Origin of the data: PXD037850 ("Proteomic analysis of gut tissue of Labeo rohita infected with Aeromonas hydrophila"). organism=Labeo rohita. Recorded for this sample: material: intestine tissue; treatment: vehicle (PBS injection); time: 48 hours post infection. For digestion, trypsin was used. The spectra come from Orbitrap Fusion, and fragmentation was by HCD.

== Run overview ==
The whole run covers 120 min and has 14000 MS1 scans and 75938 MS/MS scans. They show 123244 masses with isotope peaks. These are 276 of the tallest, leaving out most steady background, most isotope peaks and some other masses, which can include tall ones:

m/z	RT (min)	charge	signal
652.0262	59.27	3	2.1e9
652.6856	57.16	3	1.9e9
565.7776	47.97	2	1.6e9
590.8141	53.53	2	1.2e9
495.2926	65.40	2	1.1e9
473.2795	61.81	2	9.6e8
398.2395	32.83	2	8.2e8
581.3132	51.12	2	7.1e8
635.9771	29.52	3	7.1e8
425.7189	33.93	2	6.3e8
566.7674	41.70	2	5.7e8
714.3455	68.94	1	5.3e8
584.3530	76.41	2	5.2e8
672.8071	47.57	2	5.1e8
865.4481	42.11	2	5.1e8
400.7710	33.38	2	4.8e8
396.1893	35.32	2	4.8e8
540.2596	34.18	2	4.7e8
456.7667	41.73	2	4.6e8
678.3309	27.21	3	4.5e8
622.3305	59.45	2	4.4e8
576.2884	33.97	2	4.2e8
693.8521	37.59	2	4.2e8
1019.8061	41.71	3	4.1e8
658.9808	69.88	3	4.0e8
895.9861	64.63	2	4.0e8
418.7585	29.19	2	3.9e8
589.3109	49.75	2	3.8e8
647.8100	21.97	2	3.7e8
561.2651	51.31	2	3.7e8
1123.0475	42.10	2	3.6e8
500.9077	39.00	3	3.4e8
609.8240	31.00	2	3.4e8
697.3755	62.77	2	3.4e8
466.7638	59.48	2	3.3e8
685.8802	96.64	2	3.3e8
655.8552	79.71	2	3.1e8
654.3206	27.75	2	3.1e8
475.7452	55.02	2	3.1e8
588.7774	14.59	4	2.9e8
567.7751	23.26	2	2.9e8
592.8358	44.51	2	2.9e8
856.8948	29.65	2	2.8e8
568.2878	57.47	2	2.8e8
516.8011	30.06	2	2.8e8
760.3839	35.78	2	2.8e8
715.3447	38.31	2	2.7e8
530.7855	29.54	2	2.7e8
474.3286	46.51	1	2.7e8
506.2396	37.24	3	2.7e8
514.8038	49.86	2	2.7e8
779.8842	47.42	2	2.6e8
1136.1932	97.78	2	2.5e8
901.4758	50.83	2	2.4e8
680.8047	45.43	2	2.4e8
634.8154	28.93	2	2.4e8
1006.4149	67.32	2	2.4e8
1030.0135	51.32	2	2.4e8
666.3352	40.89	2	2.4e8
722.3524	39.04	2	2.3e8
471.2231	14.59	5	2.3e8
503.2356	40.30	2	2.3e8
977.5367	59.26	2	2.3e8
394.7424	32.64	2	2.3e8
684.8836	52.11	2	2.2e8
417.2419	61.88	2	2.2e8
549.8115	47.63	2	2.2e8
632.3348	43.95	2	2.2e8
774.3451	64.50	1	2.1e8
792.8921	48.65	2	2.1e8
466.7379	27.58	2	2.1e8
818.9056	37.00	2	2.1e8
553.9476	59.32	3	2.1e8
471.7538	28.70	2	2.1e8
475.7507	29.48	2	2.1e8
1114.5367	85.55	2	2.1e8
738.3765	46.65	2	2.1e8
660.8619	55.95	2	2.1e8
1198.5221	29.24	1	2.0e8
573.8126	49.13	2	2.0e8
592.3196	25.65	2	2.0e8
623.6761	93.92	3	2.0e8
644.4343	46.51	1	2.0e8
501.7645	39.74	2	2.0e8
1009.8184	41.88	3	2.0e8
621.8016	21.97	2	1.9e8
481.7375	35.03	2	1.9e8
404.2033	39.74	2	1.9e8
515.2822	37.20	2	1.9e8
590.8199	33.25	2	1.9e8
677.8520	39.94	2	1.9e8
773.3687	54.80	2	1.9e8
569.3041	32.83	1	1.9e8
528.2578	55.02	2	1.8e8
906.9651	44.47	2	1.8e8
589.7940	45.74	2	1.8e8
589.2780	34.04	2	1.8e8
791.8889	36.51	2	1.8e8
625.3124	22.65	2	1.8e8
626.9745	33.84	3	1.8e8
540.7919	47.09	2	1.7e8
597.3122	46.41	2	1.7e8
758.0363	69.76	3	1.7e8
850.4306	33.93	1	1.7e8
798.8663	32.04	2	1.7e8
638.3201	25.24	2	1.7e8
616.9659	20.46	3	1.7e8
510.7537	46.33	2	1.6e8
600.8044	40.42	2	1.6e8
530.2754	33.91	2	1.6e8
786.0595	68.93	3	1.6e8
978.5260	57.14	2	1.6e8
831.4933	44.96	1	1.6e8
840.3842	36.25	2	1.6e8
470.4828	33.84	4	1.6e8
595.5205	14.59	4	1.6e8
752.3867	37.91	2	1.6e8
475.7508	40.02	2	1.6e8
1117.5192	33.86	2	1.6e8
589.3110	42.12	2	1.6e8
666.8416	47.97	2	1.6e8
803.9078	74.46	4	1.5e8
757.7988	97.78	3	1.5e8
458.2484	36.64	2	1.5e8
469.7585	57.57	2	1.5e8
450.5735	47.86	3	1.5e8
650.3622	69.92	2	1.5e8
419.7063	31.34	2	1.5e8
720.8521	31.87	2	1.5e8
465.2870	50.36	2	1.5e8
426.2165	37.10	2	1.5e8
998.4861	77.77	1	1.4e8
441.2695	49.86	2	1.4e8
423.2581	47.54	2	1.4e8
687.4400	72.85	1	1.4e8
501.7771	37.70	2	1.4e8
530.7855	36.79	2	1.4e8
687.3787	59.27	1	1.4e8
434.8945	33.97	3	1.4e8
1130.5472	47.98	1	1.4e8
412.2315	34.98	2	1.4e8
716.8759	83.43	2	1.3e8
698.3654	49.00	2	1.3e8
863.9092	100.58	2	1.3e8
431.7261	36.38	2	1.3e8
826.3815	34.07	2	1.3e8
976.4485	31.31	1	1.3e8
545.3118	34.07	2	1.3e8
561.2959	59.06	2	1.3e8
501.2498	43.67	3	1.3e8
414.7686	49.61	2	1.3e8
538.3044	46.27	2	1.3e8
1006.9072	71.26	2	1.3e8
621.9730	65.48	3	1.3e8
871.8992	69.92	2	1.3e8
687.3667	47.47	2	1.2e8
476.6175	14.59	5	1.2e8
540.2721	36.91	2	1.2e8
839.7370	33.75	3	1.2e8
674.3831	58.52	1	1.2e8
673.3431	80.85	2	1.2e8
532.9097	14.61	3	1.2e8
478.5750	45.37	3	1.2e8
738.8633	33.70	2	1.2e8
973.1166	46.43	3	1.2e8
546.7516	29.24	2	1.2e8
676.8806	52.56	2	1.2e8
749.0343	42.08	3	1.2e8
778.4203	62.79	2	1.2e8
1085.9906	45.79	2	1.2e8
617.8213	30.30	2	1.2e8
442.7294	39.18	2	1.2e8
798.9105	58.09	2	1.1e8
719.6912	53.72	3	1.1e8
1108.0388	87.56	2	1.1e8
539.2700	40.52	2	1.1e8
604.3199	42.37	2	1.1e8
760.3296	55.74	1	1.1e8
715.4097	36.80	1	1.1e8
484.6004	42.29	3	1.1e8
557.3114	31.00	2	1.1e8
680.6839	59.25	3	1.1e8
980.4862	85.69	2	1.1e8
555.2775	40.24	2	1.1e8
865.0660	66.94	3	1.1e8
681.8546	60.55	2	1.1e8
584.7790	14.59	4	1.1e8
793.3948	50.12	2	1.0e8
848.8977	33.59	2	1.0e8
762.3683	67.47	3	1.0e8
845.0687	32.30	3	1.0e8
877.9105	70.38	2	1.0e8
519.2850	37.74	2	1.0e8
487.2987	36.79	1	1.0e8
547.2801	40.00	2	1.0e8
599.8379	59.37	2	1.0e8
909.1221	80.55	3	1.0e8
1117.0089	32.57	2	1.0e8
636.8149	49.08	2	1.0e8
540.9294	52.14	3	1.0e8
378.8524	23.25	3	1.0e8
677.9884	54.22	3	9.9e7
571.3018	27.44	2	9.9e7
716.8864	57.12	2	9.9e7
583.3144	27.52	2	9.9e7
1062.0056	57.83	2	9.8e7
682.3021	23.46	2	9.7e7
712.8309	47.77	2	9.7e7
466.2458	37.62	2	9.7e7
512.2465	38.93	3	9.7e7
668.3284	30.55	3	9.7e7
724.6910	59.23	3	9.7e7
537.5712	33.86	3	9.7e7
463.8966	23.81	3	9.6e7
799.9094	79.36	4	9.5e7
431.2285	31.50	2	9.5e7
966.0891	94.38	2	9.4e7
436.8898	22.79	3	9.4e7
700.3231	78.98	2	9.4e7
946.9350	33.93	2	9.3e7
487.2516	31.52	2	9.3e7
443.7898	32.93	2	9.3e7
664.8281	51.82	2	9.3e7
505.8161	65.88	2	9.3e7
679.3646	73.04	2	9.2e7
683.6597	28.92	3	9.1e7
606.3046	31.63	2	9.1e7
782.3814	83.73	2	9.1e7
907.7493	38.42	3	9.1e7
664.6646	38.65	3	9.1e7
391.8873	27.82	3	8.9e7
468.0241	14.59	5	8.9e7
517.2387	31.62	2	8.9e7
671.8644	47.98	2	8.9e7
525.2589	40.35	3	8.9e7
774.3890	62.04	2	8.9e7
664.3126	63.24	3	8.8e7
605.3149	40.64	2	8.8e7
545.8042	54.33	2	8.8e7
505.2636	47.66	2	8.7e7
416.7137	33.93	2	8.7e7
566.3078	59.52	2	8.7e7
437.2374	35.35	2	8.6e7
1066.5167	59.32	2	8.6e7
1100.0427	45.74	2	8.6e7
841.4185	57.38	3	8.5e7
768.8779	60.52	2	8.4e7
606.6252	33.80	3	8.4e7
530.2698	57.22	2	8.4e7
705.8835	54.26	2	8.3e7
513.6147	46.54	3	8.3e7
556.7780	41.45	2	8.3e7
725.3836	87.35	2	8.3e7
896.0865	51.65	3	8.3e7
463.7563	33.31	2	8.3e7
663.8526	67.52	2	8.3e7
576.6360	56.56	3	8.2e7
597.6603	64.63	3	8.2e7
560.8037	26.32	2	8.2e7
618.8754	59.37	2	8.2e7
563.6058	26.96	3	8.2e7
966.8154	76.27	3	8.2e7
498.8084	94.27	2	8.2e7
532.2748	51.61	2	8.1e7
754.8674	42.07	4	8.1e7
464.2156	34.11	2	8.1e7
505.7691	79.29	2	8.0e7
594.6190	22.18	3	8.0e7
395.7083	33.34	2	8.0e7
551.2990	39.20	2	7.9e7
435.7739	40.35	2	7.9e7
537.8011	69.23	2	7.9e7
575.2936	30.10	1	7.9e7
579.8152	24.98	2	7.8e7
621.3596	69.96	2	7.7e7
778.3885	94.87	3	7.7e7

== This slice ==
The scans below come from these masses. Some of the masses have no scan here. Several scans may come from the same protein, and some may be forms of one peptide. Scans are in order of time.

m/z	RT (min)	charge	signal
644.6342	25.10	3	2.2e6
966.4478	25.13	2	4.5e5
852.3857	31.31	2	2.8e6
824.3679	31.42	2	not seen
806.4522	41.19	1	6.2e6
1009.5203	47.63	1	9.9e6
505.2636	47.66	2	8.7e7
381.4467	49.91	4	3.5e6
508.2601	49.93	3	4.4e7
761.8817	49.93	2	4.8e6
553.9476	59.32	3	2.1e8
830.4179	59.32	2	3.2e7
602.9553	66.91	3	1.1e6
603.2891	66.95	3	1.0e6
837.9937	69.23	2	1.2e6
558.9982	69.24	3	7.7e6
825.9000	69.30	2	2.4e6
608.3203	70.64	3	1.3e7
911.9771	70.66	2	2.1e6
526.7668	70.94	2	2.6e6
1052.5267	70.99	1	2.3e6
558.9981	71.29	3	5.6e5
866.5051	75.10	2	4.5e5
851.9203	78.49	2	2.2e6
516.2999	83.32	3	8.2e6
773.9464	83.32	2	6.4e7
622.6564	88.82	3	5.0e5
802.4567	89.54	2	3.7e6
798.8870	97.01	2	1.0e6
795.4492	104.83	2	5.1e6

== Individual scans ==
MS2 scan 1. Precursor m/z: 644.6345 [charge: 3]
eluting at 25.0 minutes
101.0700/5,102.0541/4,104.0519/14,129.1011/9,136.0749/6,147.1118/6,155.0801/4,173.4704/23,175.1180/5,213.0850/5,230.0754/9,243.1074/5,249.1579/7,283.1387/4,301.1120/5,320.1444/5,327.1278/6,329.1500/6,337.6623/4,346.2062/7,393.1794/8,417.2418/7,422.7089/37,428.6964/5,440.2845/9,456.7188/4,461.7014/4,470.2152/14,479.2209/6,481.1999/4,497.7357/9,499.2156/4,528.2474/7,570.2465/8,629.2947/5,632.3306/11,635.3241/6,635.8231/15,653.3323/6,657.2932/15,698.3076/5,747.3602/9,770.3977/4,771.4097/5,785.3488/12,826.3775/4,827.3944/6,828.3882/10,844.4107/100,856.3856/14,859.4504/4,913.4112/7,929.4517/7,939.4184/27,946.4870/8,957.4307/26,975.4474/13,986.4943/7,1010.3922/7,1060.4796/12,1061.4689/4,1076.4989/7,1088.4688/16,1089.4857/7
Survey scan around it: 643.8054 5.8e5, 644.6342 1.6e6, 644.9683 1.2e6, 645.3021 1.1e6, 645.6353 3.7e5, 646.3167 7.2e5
Putative peptide: ERNQEQATMPDNTAAQK (prob. 0.99)
From: Myosin-11-like isoform X1 (ROHU_015601, A0A498NNZ3)
Matched peaks:
101.0700	Imm-Q
102.0541	a1
104.0519	Imm-M
129.1011	y1-H2O
147.1118	y1
213.0850	int PD
230.0754	int DN
243.1074	int NQ
320.1444	b5-H2O 2+
327.1278	int PDN
329.1500	b5 2+
346.2062	y3
393.1794	b6 2+
417.2418	y4
422.7089	y8 2+
428.6964	b7 2+
470.2152	b8-H2O 2+
479.2209	b8 2+
499.2156	int PDNTA
528.2474	b4
570.2465	int PDNTAA
629.2947	y12-H2O 2+
632.3306	y6
657.2932	b5
747.3602	y7
785.3488	b6
827.3944	y8-NH3
828.3882	a7
844.4107	y8
856.3856	b7
939.4184	b8-H2O
957.4307	b8
975.4474	y9
1060.4796	a9
1076.4989	y10
1088.4688	b9

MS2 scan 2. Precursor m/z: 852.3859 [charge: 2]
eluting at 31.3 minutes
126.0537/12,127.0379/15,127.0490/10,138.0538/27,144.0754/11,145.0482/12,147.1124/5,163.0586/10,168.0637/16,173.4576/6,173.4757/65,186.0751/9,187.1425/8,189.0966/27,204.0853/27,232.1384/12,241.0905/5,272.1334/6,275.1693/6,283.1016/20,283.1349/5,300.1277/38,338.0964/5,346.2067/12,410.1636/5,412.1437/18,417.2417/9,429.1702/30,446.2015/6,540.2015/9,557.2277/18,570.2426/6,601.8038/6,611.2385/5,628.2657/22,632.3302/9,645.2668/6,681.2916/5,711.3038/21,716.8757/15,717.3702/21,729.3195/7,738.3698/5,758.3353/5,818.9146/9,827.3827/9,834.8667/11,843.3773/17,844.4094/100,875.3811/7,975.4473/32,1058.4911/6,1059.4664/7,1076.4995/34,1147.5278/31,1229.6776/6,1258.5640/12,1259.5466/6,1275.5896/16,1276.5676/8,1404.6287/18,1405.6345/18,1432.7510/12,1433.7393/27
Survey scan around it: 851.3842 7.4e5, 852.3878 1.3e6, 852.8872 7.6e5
Against scan 1, the neutral mass is about 228.12 Da lighter. Shared peaks include that scan's y1, y3, y4, y6, y8, y9 and y10. Moved by the same mass: scan 1's b4 to 300.1277 (b2 here), b5 to 429.1702 (b3 here), b6 to 557.2277 (b4 here), b7 to 628.2657 (b5 here), b8 to 729.3195 (b6 here).
Putative peptide: (cam)-NQEQATMPDNTAAQK (prob. 0.55)
From: Myosin-11-like isoform X1 (ROHU_015601, A0A498NNZ3), if the peptide is right
Matched peaks:
144.0754	a1
147.1124	y1
272.1334	a2
275.1693	y2
283.1016	b2-NH3
300.1277	b2
346.2067	y3
412.1437	b3-NH3
417.2417	y4
429.1702	b3
540.2015	b4-NH3
557.2277	b4
611.2385	b5-NH3
628.2657	b5
632.3302	y6
711.3038	b6-H2O
729.3195	b6
758.3353	y14-NH3 2+
827.3827	y8-NH3
843.3773	precursor-H2O 2+
844.4094	y8
975.4473	y9
1058.4911	y10-H2O
1059.4664	y10-NH3
1076.4995	y10
1147.5278	y11
1258.5640	y12-NH3
1275.5896	y12
1404.6287	y13
1405.6345	y13 M+1

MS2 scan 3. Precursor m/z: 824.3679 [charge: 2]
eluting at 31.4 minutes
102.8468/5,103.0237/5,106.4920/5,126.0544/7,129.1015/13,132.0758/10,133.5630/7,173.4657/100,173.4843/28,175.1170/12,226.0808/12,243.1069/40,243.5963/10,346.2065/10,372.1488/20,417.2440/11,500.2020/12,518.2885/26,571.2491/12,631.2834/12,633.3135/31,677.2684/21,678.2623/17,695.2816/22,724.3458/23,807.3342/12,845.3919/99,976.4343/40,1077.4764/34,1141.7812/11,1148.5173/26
Putative peptide: NQEQATMPDN(deam)TAAQK (prob. 0.99)
From: Myosin-11-like isoform X1 (ROHU_015601, A0A498NNZ3)
Matched peaks:
129.1015	y1-H2O
226.0808	b2-NH3
243.1069	b2
346.2065	y3
372.1488	b3
417.2440	y4
500.2020	b4
518.2885	y5
571.2491	b5
633.3135	y6
845.3919	y8
976.4343	y9
1077.4764	y10
1148.5173	y11

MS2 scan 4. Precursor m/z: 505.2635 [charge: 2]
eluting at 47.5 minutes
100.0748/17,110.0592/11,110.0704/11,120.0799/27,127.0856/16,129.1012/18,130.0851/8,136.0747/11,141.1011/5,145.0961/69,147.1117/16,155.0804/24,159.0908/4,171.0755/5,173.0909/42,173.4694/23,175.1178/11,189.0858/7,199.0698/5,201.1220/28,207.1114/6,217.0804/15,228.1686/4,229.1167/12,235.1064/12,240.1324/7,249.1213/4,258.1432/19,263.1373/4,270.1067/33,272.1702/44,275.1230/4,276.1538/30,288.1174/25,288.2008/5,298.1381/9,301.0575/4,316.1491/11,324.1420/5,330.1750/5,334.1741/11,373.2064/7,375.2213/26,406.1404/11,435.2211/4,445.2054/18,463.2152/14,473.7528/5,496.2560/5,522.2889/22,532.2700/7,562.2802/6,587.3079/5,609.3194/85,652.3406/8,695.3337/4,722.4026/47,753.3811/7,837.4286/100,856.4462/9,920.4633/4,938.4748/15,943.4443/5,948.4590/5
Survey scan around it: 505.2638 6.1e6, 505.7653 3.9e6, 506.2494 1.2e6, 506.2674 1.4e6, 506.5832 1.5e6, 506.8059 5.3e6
Putative peptide: ATDISFVEK (prob. 0.99)
From: Myosin-11-like isoform X1 (ROHU_015601, A0A498NNZ3)
Matched peaks:
120.0799	Imm-F
129.1012	y1-H2O
130.0851	y1-NH3
145.0961	a2
147.1117	y1
155.0804	b2-H2O
173.0909	b2
189.0858	int TD-CO
199.0698	int TD-H2O
201.1220	int IS
207.1114	int SF-CO
217.0804	int TD
229.1167	int DI
235.1064	int SF
258.1432	y2-H2O
270.1067	b3-H2O
276.1538	y2
288.1174	b3
298.1381	int DIS-H2O
316.1491	int DIS
334.1741	int SFV
375.2213	y3
463.2152	int DISF
496.2560	precursor-H2O 2+
522.2889	y4
609.3194	y5
722.4026	y6
837.4286	y7
920.4633	y8-H2O
938.4748	y8

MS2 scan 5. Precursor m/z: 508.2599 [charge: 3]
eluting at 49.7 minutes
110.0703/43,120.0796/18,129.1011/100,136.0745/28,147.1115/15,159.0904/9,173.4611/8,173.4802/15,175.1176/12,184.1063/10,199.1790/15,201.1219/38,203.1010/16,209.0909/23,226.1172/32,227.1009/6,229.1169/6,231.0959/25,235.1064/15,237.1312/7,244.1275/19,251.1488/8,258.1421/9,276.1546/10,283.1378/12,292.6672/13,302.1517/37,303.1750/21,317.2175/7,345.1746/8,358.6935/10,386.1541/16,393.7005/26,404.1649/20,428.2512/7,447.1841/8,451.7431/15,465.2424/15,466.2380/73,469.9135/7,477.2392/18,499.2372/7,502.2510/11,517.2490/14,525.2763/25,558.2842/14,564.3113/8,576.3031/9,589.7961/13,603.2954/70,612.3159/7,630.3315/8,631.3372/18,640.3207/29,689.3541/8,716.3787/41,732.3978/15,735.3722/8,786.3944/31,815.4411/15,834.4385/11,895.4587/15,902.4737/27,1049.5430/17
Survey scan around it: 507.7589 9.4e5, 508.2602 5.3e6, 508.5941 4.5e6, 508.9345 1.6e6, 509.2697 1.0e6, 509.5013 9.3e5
Putative peptide: DKTEFSVLHYAGR (prob. 0.99)
From: Myosin-11-like isoform X1 (ROHU_015601, A0A498NNZ3)
Matched peaks:
110.0703	Imm-H
120.0796	Imm-F
136.0745	Imm-Y
175.1176	y1
203.1010	int TE-CO
226.1172	b2-H2O
227.1009	b2-NH3
231.0959	int TE
235.1064	int FS
244.1275	b2
251.1488	int LH
302.1517	y5 2+
303.1750	y3
345.1746	b3
358.6935	y6 2+
451.7431	y8 2+
466.2380	y4
469.9135	y12 3+
502.2510	precursor-H2O 3+
525.2763	y9 2+
589.7961	y10 2+
603.2954	y5
640.3207	y11 2+
716.3787	y6
815.4411	y7
902.4737	y8
1049.5430	y9
Probably mixed in: EHHIIYTWQGLK, charge 3, m/z 508.94; its peaks: y1 147.1115, y3 317.2175, b3 404.1649, b4 517.2490, b5 630.3315, y6 732.3978, y7 895.4587

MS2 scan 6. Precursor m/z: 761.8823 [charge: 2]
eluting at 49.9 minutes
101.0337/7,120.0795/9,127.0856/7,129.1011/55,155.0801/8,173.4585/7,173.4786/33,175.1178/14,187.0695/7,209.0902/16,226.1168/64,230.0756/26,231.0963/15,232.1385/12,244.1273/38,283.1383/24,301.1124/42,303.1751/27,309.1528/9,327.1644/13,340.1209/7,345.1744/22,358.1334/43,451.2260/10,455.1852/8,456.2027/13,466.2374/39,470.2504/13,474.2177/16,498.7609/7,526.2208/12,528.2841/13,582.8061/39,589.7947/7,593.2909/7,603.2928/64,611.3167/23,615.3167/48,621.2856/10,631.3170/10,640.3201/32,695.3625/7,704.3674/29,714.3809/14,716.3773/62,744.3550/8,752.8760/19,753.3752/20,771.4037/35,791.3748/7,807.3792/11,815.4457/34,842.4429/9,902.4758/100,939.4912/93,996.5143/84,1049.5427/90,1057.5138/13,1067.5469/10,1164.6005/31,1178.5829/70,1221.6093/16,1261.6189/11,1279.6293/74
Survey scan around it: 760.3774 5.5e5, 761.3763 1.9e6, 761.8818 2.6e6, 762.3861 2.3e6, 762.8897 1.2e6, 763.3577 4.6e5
Same neutral mass as scan 5, in a different charge state and at about the same time. Recurring here: scan 5's y4, y5, y6, y7, y8, y9, y10 2+ and y11 2+.
Putative peptide: DKTEFSVLHYAGR (prob. 0.90)
From: Myosin-11-like isoform X1 (ROHU_015601, A0A498NNZ3)
Matched peaks:
120.0795	Imm-F
175.1178	y1
226.1168	b2-H2O
231.0963	int TE
232.1385	y2
244.1273	b2
303.1751	y3
327.1644	b3-H2O
345.1744	b3
456.2027	b4-H2O
466.2374	y4
474.2177	b4
589.7947	y10 2+
593.2909	a5
603.2928	y5
621.2856	b5
631.3170	y11-H2O 2+
640.3201	y11 2+
695.3625	y12-H2O 2+
704.3674	y12 2+
716.3773	y6
752.8760	precursor-H2O 2+
753.3752	precursor-H2O 2+ M+1
807.3792	b7
815.4457	y7
902.4758	y8
1049.5427	y9
1057.5138	b9
1178.5829	y10
1261.6189	y11-H2O
1279.6293	y11

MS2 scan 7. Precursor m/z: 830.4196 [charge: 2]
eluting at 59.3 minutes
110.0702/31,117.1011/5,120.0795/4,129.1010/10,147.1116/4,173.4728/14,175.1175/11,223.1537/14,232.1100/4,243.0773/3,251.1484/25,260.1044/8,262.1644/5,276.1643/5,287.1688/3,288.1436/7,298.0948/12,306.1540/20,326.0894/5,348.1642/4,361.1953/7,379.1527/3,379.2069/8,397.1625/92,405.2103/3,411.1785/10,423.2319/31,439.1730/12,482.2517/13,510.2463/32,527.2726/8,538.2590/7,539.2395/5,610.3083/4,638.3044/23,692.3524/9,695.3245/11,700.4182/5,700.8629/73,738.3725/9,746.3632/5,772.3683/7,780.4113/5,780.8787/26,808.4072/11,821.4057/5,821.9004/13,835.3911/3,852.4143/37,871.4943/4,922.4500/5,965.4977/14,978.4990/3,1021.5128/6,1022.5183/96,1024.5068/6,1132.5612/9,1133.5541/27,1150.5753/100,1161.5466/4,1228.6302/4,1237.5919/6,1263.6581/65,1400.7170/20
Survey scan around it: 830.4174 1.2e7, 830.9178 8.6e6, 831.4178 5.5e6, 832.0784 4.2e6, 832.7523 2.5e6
Putative peptide: VC(cam)HLQGINVTDFTR (prob. 0.99)
From: Myosin-11-like isoform X1 (ROHU_015601, A0A498NNZ3)
Matched peaks:
110.0702	Imm-H
120.0795	Imm-F
175.1175	y1
223.1537	int HL-CO
232.1100	a2
251.1484	int HL
260.1044	b2
276.1643	y2
298.0948	int C(cam)H
379.1527	b3-H2O
379.2069	int HLQ
397.1625	b3
411.1785	int C(cam)HL
423.2319	y3
482.2517	a4
510.2463	b4
538.2590	y4
539.2395	int C(cam)HLQ
610.3083	a5
638.3044	b5
692.3524	y12-NH3 2+
695.3245	b6
700.8629	y12 2+
738.3725	y6
772.3683	y13-NH3 2+
780.4113	a7
780.8787	y13 2+
808.4072	b7
821.4057	precursor-H2O 2+
821.9004	precursor-NH3 2+
835.3911	y7-NH3
852.4143	y7
922.4500	b8
965.4977	y8
1021.5128	b9
1022.5183	y9
1132.5612	y10-H2O
1133.5541	y10-NH3
1150.5753	y10
1237.5919	b11
1263.6581	y11
1400.7170	y12

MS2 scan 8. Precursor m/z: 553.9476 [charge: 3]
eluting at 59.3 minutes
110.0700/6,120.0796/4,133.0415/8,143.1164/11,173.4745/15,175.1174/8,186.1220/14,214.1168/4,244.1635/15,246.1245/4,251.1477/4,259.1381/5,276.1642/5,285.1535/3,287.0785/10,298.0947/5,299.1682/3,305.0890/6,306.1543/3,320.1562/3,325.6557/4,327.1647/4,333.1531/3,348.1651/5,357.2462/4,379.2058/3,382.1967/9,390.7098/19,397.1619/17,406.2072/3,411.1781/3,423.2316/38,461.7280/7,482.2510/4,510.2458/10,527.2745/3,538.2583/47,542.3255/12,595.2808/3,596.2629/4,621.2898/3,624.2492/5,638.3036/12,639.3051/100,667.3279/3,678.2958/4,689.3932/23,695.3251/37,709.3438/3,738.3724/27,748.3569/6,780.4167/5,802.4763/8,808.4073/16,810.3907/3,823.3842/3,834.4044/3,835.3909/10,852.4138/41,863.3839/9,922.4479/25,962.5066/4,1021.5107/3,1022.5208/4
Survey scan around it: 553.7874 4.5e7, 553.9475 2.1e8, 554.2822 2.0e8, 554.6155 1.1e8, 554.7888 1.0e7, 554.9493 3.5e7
Same neutral mass as scan 7, in a different charge state and at about the same time. The peaks in common include scan 7's b9, y1, y2, y3, y4, y6, y7 and y9.
Putative peptide: VC(cam)HLQGINVTDFTR (prob. 0.99)
From: Myosin-11-like isoform X1 (ROHU_015601, A0A498NNZ3)
Matched peaks:
110.0700	Imm-H
120.0796	Imm-F
133.0415	Imm-C(cam)
175.1174	y1
186.1220	int NV-CO
214.1168	int NV
251.1477	int HL
259.1381	y2-NH3
276.1642	y2
285.1535	int GIN
298.0947	int C(cam)H
299.1682	int LQG
320.1562	y5 2+
348.1651	b6 2+
379.2058	int HLQ
397.1619	b3
406.2072	y3-NH3
411.1781	int C(cam)HL
423.2316	y3
461.7280	b8 2+
482.2510	a4
510.2458	b4
538.2583	y4
621.2898	y5-H2O
638.3036	b5
639.3051	y5
667.3279	a6
678.2958	b6-NH3
695.3251	b6
738.3724	y6
780.4167	a7
808.4073	b7
834.4044	y7-H2O
835.3909	y7-NH3
852.4138	y7
922.4479	b8
1021.5107	b9
1022.5208	y9
Probably mixed in: GSC(cam)LFGQLPK, charge 2, m/z 553.79; its peaks: y2 244.1635, b3 305.0890, y3 357.2462, y5 542.3255, y6 689.3932, y7 802.4763, y8 962.5066

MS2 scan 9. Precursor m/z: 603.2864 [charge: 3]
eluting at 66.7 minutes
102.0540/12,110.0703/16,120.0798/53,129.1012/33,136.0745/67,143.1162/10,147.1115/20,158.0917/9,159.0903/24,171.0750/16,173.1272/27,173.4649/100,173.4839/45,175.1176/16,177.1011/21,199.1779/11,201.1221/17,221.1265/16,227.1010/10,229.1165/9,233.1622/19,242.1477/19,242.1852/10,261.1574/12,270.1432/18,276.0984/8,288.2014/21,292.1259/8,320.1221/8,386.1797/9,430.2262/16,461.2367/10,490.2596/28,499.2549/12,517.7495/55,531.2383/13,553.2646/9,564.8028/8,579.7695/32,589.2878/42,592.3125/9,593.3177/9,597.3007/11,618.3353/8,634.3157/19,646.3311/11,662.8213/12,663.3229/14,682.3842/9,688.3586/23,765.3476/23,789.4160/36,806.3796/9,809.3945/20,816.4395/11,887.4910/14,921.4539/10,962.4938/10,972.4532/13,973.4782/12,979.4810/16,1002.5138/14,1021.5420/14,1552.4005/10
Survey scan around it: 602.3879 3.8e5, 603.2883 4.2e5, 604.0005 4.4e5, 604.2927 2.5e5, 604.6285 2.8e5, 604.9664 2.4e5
Putative peptide: TFHIFYYM(ox)VAGAQDK selected as M+1 (prob. 0.90)
From: Myosin-11-like isoform X1 (ROHU_015601, A0A498NNZ3)
Matched peaks:
110.0703	Imm-H
120.0798	Imm-F
129.1012	y1-H2O
136.0745	Imm-Y
147.1115	y1
221.1265	a2
386.1797	b3
461.2367	y4
589.2878	y6
618.3353	a5
646.3311	b5
688.3586	y7
809.3945	b6
972.4532	b7

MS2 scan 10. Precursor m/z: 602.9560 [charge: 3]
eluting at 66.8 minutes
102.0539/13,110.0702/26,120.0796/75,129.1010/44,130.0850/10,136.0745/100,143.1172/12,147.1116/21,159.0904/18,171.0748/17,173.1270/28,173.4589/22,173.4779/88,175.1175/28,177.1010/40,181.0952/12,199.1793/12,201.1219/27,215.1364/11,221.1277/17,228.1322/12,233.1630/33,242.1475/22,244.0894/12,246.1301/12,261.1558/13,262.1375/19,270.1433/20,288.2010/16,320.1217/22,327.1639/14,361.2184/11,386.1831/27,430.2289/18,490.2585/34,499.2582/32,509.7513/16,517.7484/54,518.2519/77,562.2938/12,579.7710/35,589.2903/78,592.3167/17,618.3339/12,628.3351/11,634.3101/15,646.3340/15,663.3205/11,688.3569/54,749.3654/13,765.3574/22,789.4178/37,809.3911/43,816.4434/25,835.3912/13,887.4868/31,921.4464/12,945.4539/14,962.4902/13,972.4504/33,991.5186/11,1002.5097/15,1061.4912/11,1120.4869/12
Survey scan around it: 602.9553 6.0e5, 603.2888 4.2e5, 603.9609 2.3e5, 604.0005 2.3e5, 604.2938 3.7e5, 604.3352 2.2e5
Putative peptide: TFHIFYYM(ox)VAGAQDK (prob. 0.99)
From: Myosin-11-like isoform X1 (ROHU_015601, A0A498NNZ3)
Matched peaks:
110.0702	Imm-H
120.0796	Imm-F
129.1010	y1-H2O
130.0850	y1-NH3
136.0745	Imm-Y
147.1116	y1
221.1277	a2
228.1322	int VAG
262.1375	y2
386.1831	b3
499.2582	b4
518.2519	y5
589.2903	y6
618.3339	a5
646.3340	b5
688.3569	y7
809.3911	b6
835.3912	y8
972.4504	b7

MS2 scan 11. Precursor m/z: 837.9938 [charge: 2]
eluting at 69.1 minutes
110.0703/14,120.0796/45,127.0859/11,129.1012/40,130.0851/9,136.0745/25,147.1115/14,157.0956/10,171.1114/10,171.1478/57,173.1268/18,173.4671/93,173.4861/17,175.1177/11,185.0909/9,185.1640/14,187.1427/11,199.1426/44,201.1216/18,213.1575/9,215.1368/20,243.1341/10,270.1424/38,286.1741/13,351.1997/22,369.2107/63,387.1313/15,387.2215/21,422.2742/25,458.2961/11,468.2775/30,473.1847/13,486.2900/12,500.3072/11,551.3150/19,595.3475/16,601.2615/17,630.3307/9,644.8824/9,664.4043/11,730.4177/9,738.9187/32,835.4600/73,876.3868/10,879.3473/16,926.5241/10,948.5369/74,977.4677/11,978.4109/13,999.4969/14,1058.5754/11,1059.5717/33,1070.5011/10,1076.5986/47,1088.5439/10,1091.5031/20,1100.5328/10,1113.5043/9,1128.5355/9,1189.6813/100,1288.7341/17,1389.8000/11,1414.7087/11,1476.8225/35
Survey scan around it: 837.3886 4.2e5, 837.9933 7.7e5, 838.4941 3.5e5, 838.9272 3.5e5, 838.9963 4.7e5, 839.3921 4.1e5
Putative peptide: VVSTVLQLGNIEFKK (prob. 0.99)
From: Myosin-11-like isoform X1 (ROHU_015601, A0A498NNZ3)
Matched peaks:
120.0796	Imm-F
129.1012	y1-H2O
130.0851	y1-NH3
147.1115	y1
171.1114	int LG
171.1478	a2
173.1268	int TV-CO
185.1640	int VL-CO
199.1426	b2
201.1216	int TV
213.1575	int VL
215.1368	int IE-CO
243.1341	int IE
286.1741	b3
369.2107	b4-H2O
387.2215	b4
422.2742	y3
458.2961	a5
468.2775	b5-H2O
486.2900	b5
551.3150	y4
595.3475	y10 2+
644.8824	y11 2+
664.4043	y5
738.9187	y13 2+
835.4600	y7
948.5369	y8
1059.5717	y9-NH3
1076.5986	y9
1189.6813	y10
1389.8000	y12
1476.8225	y13

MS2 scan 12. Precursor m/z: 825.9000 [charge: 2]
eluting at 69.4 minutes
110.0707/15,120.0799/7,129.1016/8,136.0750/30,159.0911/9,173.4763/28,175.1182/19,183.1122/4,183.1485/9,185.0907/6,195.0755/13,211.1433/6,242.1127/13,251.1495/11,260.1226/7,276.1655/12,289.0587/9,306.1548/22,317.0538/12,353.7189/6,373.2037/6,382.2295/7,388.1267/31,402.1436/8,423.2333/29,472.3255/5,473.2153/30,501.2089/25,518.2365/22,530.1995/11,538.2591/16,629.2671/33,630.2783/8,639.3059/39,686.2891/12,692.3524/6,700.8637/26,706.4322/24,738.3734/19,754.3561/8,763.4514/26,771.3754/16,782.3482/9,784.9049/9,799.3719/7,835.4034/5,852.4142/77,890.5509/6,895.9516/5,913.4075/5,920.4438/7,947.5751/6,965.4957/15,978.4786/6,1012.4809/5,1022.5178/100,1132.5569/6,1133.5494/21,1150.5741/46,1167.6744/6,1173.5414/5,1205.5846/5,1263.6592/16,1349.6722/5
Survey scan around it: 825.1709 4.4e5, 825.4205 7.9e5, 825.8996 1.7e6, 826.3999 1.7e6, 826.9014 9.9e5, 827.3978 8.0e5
Against scan 8, the neutral mass is about 9.04 Da lighter. Shared peaks include that scan's y1, y2, y3, y4, y5, y6, y7 and y9. Moved by the same mass: that scan's b3 to 388.1267, b4 to 501.2089, b5 to 629.2671, b6 to 686.2891, b7 to 799.3719.
Putative peptide: VC(triox)HLQGINVTDFTR (prob. 0.90)
From: Myosin-11-like isoform X1 (ROHU_015601, A0A498NNZ3)
Matched peaks:
110.0707	Imm-H
120.0799	Imm-F
175.1182	y1
251.1495	int HL
276.1655	y2
289.0587	int C(triox)H
388.1267	b3
402.1436	int C(triox)HL
423.2333	y3
473.2153	a4
501.2089	b4
530.1995	int C(triox)HLQ
538.2591	y4
629.2671	b5
639.3059	y5
686.2891	b6
692.3524	y12-NH3 2+
700.8637	y12 2+
738.3734	y6
771.3754	a7
782.3482	b7-NH3
799.3719	b7
852.4142	y7
913.4075	b8
965.4957	y8
1012.4809	b9
1022.5178	y9
1132.5569	y10-H2O
1133.5494	y10-NH3
1150.5741	y10
1263.6592	y11

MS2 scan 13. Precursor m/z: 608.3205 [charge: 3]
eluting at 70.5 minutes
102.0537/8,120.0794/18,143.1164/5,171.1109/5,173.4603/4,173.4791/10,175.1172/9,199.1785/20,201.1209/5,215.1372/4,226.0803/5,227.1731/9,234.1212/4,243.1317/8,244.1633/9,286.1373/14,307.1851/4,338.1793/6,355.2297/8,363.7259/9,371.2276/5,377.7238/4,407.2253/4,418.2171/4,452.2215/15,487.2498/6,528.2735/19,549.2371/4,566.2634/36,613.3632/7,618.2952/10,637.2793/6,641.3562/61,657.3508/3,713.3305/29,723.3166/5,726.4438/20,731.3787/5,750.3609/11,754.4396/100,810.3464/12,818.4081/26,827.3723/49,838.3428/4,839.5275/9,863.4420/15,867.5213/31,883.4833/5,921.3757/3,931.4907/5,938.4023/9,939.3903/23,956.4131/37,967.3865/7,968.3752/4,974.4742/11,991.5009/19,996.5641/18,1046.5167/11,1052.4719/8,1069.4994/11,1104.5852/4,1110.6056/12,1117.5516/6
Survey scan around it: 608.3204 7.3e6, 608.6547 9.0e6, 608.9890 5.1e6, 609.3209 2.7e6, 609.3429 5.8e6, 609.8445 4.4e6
Putative peptide: LREELLLENFNNYR (prob. 0.99)
From: Myosin-11-like isoform X1 (ROHU_015601, A0A498NNZ3)
Matched peaks:
102.0537	Imm-E
120.0794	Imm-F
175.1172	y1
199.1785	int LL-CO
215.1372	int EL-CO
227.1731	int LL
243.1317	int EL
338.1793	y2
377.7238	b6 2+
452.2215	y3
528.2735	b4
549.2371	y4-NH3
566.2634	y4
613.3632	a5
641.3562	b5
713.3305	y5
726.4438	a6
754.4396	b6
810.3464	y6-NH3
827.3723	y6
839.5275	a7
867.5213	b7
938.4023	y7-H2O
939.3903	y7-NH3
956.4131	y7
996.5641	b8
1052.4719	y8-NH3
1069.4994	y8
1110.6056	b9

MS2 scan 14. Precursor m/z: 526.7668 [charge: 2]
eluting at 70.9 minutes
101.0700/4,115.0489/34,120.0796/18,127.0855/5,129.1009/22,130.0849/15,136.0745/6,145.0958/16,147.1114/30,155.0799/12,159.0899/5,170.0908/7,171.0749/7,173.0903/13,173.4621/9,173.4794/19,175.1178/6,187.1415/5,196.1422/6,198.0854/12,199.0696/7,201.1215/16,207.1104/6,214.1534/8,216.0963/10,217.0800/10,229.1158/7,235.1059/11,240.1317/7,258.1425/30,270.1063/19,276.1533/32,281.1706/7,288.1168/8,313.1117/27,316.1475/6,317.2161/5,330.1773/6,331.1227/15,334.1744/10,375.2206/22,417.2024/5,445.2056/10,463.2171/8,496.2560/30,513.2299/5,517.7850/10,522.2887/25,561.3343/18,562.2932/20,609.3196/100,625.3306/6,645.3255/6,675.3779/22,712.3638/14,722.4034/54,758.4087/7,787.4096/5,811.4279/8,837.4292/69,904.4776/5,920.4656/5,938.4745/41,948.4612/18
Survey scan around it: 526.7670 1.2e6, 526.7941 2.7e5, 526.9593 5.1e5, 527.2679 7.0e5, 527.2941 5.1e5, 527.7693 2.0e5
Against scan 4, this peptide measures about 43.01 Da heavier. Recurring here: that scan's y1, y2, y3, y4, y5, y6, y7 and y8. Shifted by that mass: that scan's b2 to 216.0963, b3 to 331.1227.
Putative peptide: (carb)-ATDISFVEK (prob. 0.85)
From: Myosin-11-like isoform X1 (ROHU_015601, A0A498NNZ3)
Matched peaks:
115.0489	b1
120.0796	Imm-F
129.1009	y1-H2O
130.0849	y1-NH3
147.1114	y1
198.0854	b2-H2O
199.0696	int TD-H2O
201.1215	int IS
207.1104	int SF-CO
216.0963	b2
217.0800	int TD
229.1158	int DI
235.1059	int SF
258.1425	y2-H2O
276.1533	y2
313.1117	b3-H2O
316.1475	int DIS
331.1227	b3
334.1744	int SFV
375.2206	y3
463.2171	int DISF
513.2299	b5-H2O
522.2887	y4
609.3196	y5
722.4034	y6
837.4292	y7
920.4656	y8-H2O
938.4745	y8

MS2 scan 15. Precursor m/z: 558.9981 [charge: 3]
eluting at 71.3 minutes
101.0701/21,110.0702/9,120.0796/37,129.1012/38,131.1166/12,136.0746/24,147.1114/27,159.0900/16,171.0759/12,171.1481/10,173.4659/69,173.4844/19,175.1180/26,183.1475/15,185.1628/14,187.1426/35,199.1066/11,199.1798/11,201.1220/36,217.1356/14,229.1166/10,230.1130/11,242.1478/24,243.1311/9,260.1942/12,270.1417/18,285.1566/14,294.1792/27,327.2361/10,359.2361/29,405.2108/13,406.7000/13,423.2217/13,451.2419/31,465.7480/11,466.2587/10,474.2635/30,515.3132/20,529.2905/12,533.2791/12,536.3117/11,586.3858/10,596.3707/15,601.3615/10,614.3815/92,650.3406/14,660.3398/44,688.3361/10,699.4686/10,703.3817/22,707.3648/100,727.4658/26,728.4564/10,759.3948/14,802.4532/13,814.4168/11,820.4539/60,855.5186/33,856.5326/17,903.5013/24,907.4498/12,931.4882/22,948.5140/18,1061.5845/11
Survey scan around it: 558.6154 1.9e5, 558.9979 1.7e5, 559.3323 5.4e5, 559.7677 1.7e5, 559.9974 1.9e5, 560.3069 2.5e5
Putative peptide: KVVSTVLQLGNIEFK (prob. 0.99)
From: Myosin-11-like isoform X1 (ROHU_015601, A0A498NNZ3)
Matched peaks:
101.0701	Imm-Q
120.0796	Imm-F
129.1012	y1-H2O
147.1114	y1
201.1220	int TV
242.1478	int LQ
243.1311	int IE
294.1792	y2
327.2361	b3
405.2108	y3-H2O
423.2217	y3
465.7480	y8-H2O 2+
515.3132	b5
536.3117	y4
586.3858	a6
596.3707	b6-H2O
614.3815	b6
650.3406	y5
699.4686	a7
707.3648	y6
727.4658	b7
802.4532	y7-H2O
820.4539	y7
855.5186	b8
931.4882	y8-NH3
948.5140	y8
1061.5845	y9

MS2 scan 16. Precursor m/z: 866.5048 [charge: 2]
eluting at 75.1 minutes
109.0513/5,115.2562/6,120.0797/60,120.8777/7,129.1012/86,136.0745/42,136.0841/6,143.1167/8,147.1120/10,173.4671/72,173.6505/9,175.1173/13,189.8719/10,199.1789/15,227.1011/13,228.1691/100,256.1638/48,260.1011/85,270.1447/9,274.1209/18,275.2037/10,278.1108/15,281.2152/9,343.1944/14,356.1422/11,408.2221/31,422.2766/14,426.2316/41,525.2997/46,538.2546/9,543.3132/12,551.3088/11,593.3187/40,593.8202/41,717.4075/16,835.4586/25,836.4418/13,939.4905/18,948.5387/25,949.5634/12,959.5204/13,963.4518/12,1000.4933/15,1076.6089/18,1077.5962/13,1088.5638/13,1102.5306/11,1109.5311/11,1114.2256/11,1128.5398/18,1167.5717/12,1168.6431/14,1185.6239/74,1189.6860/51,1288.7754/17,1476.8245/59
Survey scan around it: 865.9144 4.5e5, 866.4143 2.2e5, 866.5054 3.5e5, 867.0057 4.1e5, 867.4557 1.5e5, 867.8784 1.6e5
Compared with scan 11, the neutral mass is about 57.02 Da heavier. Shared peaks include scan 11's y1, y3, y4, y7, y8, y9, y10 and y13. Shifted by that mass: scan 11's b2 to 256.1638, b3 to 343.1944, b5 to 543.3132.
Putative peptide: (cam)-VVSTVLQLGNIEFKK (prob. 0.65)
From: Myosin-11-like isoform X1 (ROHU_015601, A0A498NNZ3), if the peptide is right
Matched peaks:
120.0797	Imm-F
129.1012	a1
147.1120	y1
228.1691	a2
256.1638	b2
275.2037	y2
343.1944	b3
422.2766	y3
426.2316	b4-H2O
525.2997	b5-H2O
543.3132	b5
551.3088	y4
835.4586	y7
948.5387	y8
1076.6089	y9
1189.6860	y10
1288.7754	y11
1476.8245	y13

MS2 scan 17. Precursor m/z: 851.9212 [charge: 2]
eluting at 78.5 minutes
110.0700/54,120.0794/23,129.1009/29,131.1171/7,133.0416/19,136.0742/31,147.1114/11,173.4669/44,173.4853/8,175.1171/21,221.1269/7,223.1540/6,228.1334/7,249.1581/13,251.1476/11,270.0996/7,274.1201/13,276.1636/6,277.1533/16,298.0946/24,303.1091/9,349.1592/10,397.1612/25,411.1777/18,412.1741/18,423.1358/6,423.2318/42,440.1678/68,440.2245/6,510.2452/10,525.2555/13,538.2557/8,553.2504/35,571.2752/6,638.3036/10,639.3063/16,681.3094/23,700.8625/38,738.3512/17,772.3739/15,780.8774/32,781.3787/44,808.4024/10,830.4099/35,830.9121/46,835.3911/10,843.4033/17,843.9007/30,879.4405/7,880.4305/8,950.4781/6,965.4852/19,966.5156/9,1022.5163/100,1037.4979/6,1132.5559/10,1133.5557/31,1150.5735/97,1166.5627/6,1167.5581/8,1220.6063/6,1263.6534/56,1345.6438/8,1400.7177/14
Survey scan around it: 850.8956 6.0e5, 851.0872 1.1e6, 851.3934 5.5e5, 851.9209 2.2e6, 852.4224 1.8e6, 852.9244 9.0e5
Against scan 7, this peptide measures about 43.00 Da heavier. Shared peaks include scan 7's y3, y4, y9, y10, y11, y12, y12 2+ and y13 2+. Shifted by that mass: scan 7's b2 to 303.1091, b3 to 440.1678, b4 to 553.2504, b5 to 681.3094.
Putative peptide: (carb)-VC(cam)HLQGINVTDFTR (prob. 0.90)
From: Myosin-11-like isoform X1 (ROHU_015601, A0A498NNZ3)
Matched peaks:
110.0700	Imm-H
120.0794	Imm-F
133.0416	Imm-C(cam)
175.1171	y1
223.1540	int HL-CO
228.1334	int IN
251.1476	int HL
270.0996	int C(cam)H-CO
276.1636	y2
298.0946	int C(cam)H
303.1091	b2
411.1777	int C(cam)HL
412.1741	a3
423.2318	y3
440.1678	b3
525.2555	a4
538.2557	y4
553.2504	b4
639.3063	y5
681.3094	b5
700.8625	y12 2+
780.8774	y13 2+
781.3787	y13 2+ M+1
835.3911	y7-NH3
843.4033	precursor-NH3 2+
843.9007	precursor-NH3 2+ M+1
1022.5163	y9
1132.5559	y10-H2O
1133.5557	y10-NH3
1150.5735	y10
1263.6534	y11
1400.7177	y12

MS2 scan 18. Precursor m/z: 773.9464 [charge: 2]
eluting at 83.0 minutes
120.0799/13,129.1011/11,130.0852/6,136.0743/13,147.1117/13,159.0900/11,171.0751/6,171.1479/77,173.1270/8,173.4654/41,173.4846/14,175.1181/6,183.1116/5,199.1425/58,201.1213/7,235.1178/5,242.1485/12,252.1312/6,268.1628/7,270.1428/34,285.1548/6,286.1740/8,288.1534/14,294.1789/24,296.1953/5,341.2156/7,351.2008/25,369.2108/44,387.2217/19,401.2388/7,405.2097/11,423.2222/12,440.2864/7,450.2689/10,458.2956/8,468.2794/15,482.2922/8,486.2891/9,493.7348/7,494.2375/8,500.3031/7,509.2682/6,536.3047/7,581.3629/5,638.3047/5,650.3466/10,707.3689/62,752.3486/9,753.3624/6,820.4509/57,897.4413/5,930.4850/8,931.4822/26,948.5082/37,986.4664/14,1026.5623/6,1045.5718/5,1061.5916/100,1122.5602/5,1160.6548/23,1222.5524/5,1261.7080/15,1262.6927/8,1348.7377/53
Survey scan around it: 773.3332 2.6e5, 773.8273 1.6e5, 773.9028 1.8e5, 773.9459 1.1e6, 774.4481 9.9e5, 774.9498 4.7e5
Compared with scan 15, this peptide measures about 128.09 Da lighter. The peaks in common include that scan's y2, y3, y4, y5, y6, y7, y8 and y9. Moved by the same mass: that scan's b3 to 199.1425 (b2 here), b5 to 387.2217 (b4 here), b6 to 486.2891 (b5 here).
Putative peptide: VVSTVLQLGNIEFK (prob. 0.99)
From: Myosin-11-like isoform X1 (ROHU_015601, A0A498NNZ3)
Matched peaks:
120.0799	Imm-F
129.1011	y1-H2O
130.0852	y1-NH3
147.1117	y1
171.1479	a2
173.1270	int TV-CO
183.1116	int TV-H2O
199.1425	b2
201.1213	int TV
242.1485	int LQ
268.1628	b3-H2O
270.1428	int VST-H2O
285.1548	int LGN
286.1740	b3
288.1534	int VST
294.1789	y2
341.2156	int VLQ
369.2108	b4-H2O
387.2217	b4
401.2388	int STVL
405.2097	y3-H2O
423.2222	y3
458.2956	a5
468.2794	b5-H2O
486.2891	b5
536.3047	y4
581.3629	b6-H2O
650.3466	y5
707.3689	y6
820.4509	y7
931.4822	y8-NH3
948.5082	y8
1061.5916	y9
1160.6548	y10
1261.7080	y11
1348.7377	y12

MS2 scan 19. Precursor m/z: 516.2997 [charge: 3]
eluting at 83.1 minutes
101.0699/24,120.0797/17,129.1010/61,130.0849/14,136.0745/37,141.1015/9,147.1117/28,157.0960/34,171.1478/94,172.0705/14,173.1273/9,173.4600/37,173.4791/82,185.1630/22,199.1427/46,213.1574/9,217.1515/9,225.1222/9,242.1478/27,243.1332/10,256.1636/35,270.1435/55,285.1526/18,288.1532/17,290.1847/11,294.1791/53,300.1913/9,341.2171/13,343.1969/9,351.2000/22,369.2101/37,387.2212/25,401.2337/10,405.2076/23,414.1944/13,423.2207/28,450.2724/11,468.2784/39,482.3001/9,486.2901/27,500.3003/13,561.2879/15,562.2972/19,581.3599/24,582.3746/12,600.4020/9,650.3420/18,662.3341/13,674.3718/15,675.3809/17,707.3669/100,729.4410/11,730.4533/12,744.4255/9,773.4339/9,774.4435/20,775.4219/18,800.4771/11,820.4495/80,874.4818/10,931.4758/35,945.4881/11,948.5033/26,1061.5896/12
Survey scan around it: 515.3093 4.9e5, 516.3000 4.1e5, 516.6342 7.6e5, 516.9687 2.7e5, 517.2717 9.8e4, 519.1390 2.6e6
The same neutral mass as scan 18, at another charge and at about the same time. The peaks in common include scan 18's y1, y2, y3, y5, y6, y7, y8 and y9.
Putative peptide: VVSTVLQLGNIEFK (prob. 0.99)
From: Myosin-11-like isoform X1 (ROHU_015601, A0A498NNZ3)
Matched peaks:
101.0699	Imm-Q
120.0797	Imm-F
129.1010	y1-H2O
130.0849	y1-NH3
147.1117	y1
171.1478	a2
172.0705	int GN
185.1630	int VL-CO
199.1427	b2
213.1574	int VL
225.1222	int IE-H2O
242.1478	int LQ
243.1332	int IE
270.1435	int VST-H2O
285.1526	int LGN
288.1532	int VST
294.1791	y2
341.2171	int VLQ
369.2101	b4-H2O
387.2212	b4
401.2337	int STVL
405.2076	y3-H2O
414.1944	int GNIE
423.2207	y3
468.2784	b5-H2O
486.2901	b5
581.3599	b6-H2O
650.3420	y5
707.3669	y6
820.4495	y7
931.4758	y8-NH3
948.5033	y8
1061.5896	y9
Probably mixed in: KLEPIYAEVAGLLK, charge 3, m/z 515.31; its peaks: y6 600.4020, y7 729.4410, b6 744.4255, y8 800.4771

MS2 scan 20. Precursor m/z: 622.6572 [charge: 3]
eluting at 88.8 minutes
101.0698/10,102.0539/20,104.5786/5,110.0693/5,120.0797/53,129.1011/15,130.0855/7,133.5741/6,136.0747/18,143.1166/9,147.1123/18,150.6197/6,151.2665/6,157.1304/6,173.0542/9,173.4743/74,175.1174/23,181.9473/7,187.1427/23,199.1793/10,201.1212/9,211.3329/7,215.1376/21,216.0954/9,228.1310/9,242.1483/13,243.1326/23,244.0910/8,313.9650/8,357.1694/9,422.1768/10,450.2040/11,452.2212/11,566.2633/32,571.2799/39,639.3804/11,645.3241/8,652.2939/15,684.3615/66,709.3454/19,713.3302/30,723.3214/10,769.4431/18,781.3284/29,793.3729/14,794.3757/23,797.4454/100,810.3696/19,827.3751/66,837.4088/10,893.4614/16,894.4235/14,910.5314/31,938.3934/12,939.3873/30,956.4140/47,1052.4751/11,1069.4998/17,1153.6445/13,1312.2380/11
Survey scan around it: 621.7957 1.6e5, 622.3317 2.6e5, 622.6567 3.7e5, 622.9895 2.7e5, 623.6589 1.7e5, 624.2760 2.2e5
Relative to scan 13, the neutral mass is about 43.01 Da heavier. The peaks in common include scan 13's y1, y3, y4, y5, y6, y7 and y8. Moved by the same mass: scan 13's b4 to 571.2799, b5 to 684.3615, b6 to 797.4454, b7 to 910.5314.
Putative peptide: (carb)-LREELLLENFNNYR (prob. 0.80)
From: Myosin-11-like isoform X1 (ROHU_015601, A0A498NNZ3), if the peptide is right
Matched peaks:
102.0539	Imm-E
120.0797	Imm-F
129.1011	a1
136.0747	Imm-Y
175.1174	y1
215.1376	int EL-CO
216.0954	int EN-CO
243.1326	int EL
244.0910	int EN
357.1694	y5 2+
452.2212	y3
566.2633	y4
571.2799	b4
684.3615	b5
713.3302	y5
797.4454	b6
827.3751	y6
837.4088	b13-H2O 2+
910.5314	b7
939.3873	y7-NH3
956.4140	y7
1052.4751	y8-NH3
1069.4998	y8

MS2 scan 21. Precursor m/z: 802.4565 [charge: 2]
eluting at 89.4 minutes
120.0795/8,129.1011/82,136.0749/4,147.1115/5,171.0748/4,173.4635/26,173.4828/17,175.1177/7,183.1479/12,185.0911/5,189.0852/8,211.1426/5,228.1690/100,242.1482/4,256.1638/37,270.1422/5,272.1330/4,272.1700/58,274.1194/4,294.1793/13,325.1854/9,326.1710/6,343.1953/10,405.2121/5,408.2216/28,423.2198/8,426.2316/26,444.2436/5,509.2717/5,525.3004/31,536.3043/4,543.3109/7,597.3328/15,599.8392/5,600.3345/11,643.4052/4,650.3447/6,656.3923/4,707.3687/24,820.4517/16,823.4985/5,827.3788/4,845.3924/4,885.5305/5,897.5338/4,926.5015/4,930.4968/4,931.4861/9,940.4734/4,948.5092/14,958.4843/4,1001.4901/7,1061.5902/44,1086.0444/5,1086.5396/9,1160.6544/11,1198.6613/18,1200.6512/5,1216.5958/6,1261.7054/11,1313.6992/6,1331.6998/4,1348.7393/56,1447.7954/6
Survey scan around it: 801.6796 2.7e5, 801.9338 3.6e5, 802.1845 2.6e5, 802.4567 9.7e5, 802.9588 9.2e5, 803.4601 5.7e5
Against scan 18, the neutral mass is about 57.02 Da heavier. Shared peaks include scan 18's y5, y6, y7, y8, y9, y10, y11 and y12. Moved by the same mass: scan 18's b2 to 256.1638, b3 to 343.1953, b4 to 444.2436, b5 to 543.3109.
Putative peptide: (cam)-VVSTVLQLGNIEFK (prob. 0.80)
From: Myosin-11-like isoform X1 (ROHU_015601, A0A498NNZ3), if the peptide is right
Matched peaks:
120.0795	Imm-F
129.1011	a1
147.1115	y1
171.0748	int ST-H2O
189.0852	int ST
228.1690	a2
242.1482	int LQ
256.1638	b2
294.1793	y2
325.1854	b3-H2O
343.1953	b3
405.2121	y3-H2O
423.2198	y3
426.2316	b4-H2O
444.2436	b4
525.3004	b5-H2O
536.3043	y4
543.3109	b5
650.3447	y5
656.3923	b6
707.3687	y6
820.4517	y7
897.5338	b8
930.4968	y8-H2O
931.4861	y8-NH3
948.5092	y8
1061.5902	y9
1160.6544	y10
1261.7054	y11
1331.6998	y12-NH3
1348.7393	y12
1447.7954	y13

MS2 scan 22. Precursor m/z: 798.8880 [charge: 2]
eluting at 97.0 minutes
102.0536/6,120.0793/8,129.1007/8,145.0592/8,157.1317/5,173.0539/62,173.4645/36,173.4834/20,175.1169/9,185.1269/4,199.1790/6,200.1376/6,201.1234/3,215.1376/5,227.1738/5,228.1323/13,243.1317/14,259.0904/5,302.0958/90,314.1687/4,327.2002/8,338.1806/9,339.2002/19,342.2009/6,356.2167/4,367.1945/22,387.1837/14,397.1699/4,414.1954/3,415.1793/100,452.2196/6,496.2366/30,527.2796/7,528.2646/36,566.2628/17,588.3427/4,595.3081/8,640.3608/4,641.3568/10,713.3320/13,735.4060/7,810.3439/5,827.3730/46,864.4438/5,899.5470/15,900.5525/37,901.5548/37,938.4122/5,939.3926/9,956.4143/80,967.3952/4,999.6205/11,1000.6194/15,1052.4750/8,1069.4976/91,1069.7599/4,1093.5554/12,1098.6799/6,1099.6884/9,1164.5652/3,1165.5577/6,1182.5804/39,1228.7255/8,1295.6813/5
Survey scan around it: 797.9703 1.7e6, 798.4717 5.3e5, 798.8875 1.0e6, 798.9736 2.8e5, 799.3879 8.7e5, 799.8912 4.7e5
Relative to scan 13, the neutral mass is about 226.18 Da lighter. The peaks in common include scan 13's y1, y2, y3, y4, y5, y6, y7 and y8. Moved by the same mass: that scan's b4 to 302.0958 (b2 here), b5 to 415.1793 (b3 here), b6 to 528.2646 (b4 here).
Putative peptide: (carb)-EELLLENFNNYR (prob. 0.90)
From: Myosin-11-like isoform X1 (ROHU_015601, A0A498NNZ3)
Matched peaks:
102.0536	Imm-E
120.0793	Imm-F
145.0592	a1
173.0539	b1
175.1169	y1
199.1790	int LL-CO
215.1376	int EL-CO
227.1738	int LL
243.1317	int EL
302.0958	b2
338.1806	y2
356.2167	int ELL
387.1837	a3
397.1699	b3-H2O
414.1954	y6 2+
415.1793	b3
452.2196	y3
528.2646	b4
566.2628	y4
713.3320	y5
810.3439	y6-NH3
827.3730	y6
938.4122	y7-H2O
939.3926	y7-NH3
956.4143	y7
1052.4750	y8-NH3
1069.4976	y8
1164.5652	y9-H2O
1165.5577	y9-NH3
1182.5804	y9

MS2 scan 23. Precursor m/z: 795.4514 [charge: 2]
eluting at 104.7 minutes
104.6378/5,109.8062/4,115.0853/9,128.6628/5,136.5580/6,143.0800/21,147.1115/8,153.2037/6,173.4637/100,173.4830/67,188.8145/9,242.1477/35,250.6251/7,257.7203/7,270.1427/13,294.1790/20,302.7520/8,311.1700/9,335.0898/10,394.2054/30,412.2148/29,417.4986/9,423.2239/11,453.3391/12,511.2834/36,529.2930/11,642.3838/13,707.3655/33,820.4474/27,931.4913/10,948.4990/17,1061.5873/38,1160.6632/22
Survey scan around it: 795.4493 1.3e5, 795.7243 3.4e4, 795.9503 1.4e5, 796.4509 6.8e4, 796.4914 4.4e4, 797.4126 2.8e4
Compared with scan 18, the neutral mass is about 43.01 Da heavier. The peaks in common include that scan's y1, y2, y3, y6, y7, y8, y9 and y10. Moved by the same mass: scan 18's b2 to 242.1477, b5 to 529.2930.
Putative peptide: (carb)-VVSTVLQLGNIEFK (prob. 0.90)
From: Myosin-11-like isoform X1 (ROHU_015601, A0A498NNZ3)
Matched peaks:
115.0853	a1
143.0800	b1
147.1115	y1
242.1477	b2
294.1790	y2
311.1700	b3-H2O
412.2148	b4-H2O
423.2239	y3
511.2834	b5-H2O
529.2930	b5
707.3655	y6
820.4474	y7
948.4990	y8
1061.5873	y9
1160.6632	y10

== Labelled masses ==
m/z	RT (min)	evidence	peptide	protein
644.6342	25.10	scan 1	ERNQEQATMPDNTAAQK	Myosin-11-like isoform X1 (A0A498NNZ3)
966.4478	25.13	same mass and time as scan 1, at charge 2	ERNQEQATMPDNTAAQK	Myosin-11-like isoform X1 (A0A498NNZ3)
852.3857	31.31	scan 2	(cam)-NQEQATMPDNTAAQK (uncertain)	Myosin-11-like isoform X1 (A0A498NNZ3), if the peptide is right
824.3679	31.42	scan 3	NQEQATMPDN(deam)TAAQK	Myosin-11-like isoform X1 (A0A498NNZ3)
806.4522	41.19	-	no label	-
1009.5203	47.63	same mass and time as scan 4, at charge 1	ATDISFVEK	Myosin-11-like isoform X1 (A0A498NNZ3)
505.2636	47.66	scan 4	ATDISFVEK	Myosin-11-like isoform X1 (A0A498NNZ3)
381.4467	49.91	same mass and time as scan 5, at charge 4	DKTEFSVLHYAGR	Myosin-11-like isoform X1 (A0A498NNZ3)
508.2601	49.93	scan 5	DKTEFSVLHYAGR	Myosin-11-like isoform X1 (A0A498NNZ3)
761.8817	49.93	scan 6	DKTEFSVLHYAGR	Myosin-11-like isoform X1 (A0A498NNZ3)
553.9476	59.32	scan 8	VC(cam)HLQGINVTDFTR	Myosin-11-like isoform X1 (A0A498NNZ3)
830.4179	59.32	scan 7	VC(cam)HLQGINVTDFTR	Myosin-11-like isoform X1 (A0A498NNZ3)
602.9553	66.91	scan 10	TFHIFYYM(ox)VAGAQDK	Myosin-11-like isoform X1 (A0A498NNZ3)
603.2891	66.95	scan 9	TFHIFYYM(ox)VAGAQDK selected as M+1	Myosin-11-like isoform X1 (A0A498NNZ3)
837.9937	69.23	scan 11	VVSTVLQLGNIEFKK	Myosin-11-like isoform X1 (A0A498NNZ3)
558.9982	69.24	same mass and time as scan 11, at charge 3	VVSTVLQLGNIEFKK	Myosin-11-like isoform X1 (A0A498NNZ3)
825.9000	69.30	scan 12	VC(triox)HLQGINVTDFTR	Myosin-11-like isoform X1 (A0A498NNZ3)
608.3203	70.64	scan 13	LREELLLENFNNYR	Myosin-11-like isoform X1 (A0A498NNZ3)
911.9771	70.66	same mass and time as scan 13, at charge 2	LREELLLENFNNYR	Myosin-11-like isoform X1 (A0A498NNZ3)
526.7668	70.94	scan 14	(carb)-ATDISFVEK	Myosin-11-like isoform X1 (A0A498NNZ3)
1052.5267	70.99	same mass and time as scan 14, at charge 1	(carb)-ATDISFVEK	Myosin-11-like isoform X1 (A0A498NNZ3)
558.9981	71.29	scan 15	KVVSTVLQLGNIEFK	Myosin-11-like isoform X1 (A0A498NNZ3)
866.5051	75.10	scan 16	(cam)-VVSTVLQLGNIEFKK (uncertain)	Myosin-11-like isoform X1 (A0A498NNZ3), if the peptide is right
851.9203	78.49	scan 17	(carb)-VC(cam)HLQGINVTDFTR	Myosin-11-like isoform X1 (A0A498NNZ3)
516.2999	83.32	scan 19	VVSTVLQLGNIEFK	Myosin-11-like isoform X1 (A0A498NNZ3)
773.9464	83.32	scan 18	VVSTVLQLGNIEFK	Myosin-11-like isoform X1 (A0A498NNZ3)
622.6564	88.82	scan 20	(carb)-LREELLLENFNNYR (uncertain)	Myosin-11-like isoform X1 (A0A498NNZ3), if the peptide is right
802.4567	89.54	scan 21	(cam)-VVSTVLQLGNIEFK (uncertain)	Myosin-11-like isoform X1 (A0A498NNZ3), if the peptide is right
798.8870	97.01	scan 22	(carb)-EELLLENFNNYR	Myosin-11-like isoform X1 (A0A498NNZ3)
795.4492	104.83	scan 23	(carb)-VVSTVLQLGNIEFK	Myosin-11-like isoform X1 (A0A498NNZ3)

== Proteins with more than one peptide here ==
- Scans 1, 3, 4, 5, 6, 7, 8, 9, 10, 11, 12, 13, 14, 15, 17, 18, 19, 22 and 23: 11 peptides of Myosin-11-like isoform X1 (ROHU_015601, A0A498NNZ3). These scans cover residues 278-306, 346-392, 484-492 and 511-523 of its 1816 residues. Scans 2, 16, 20 and 21 may belong here too.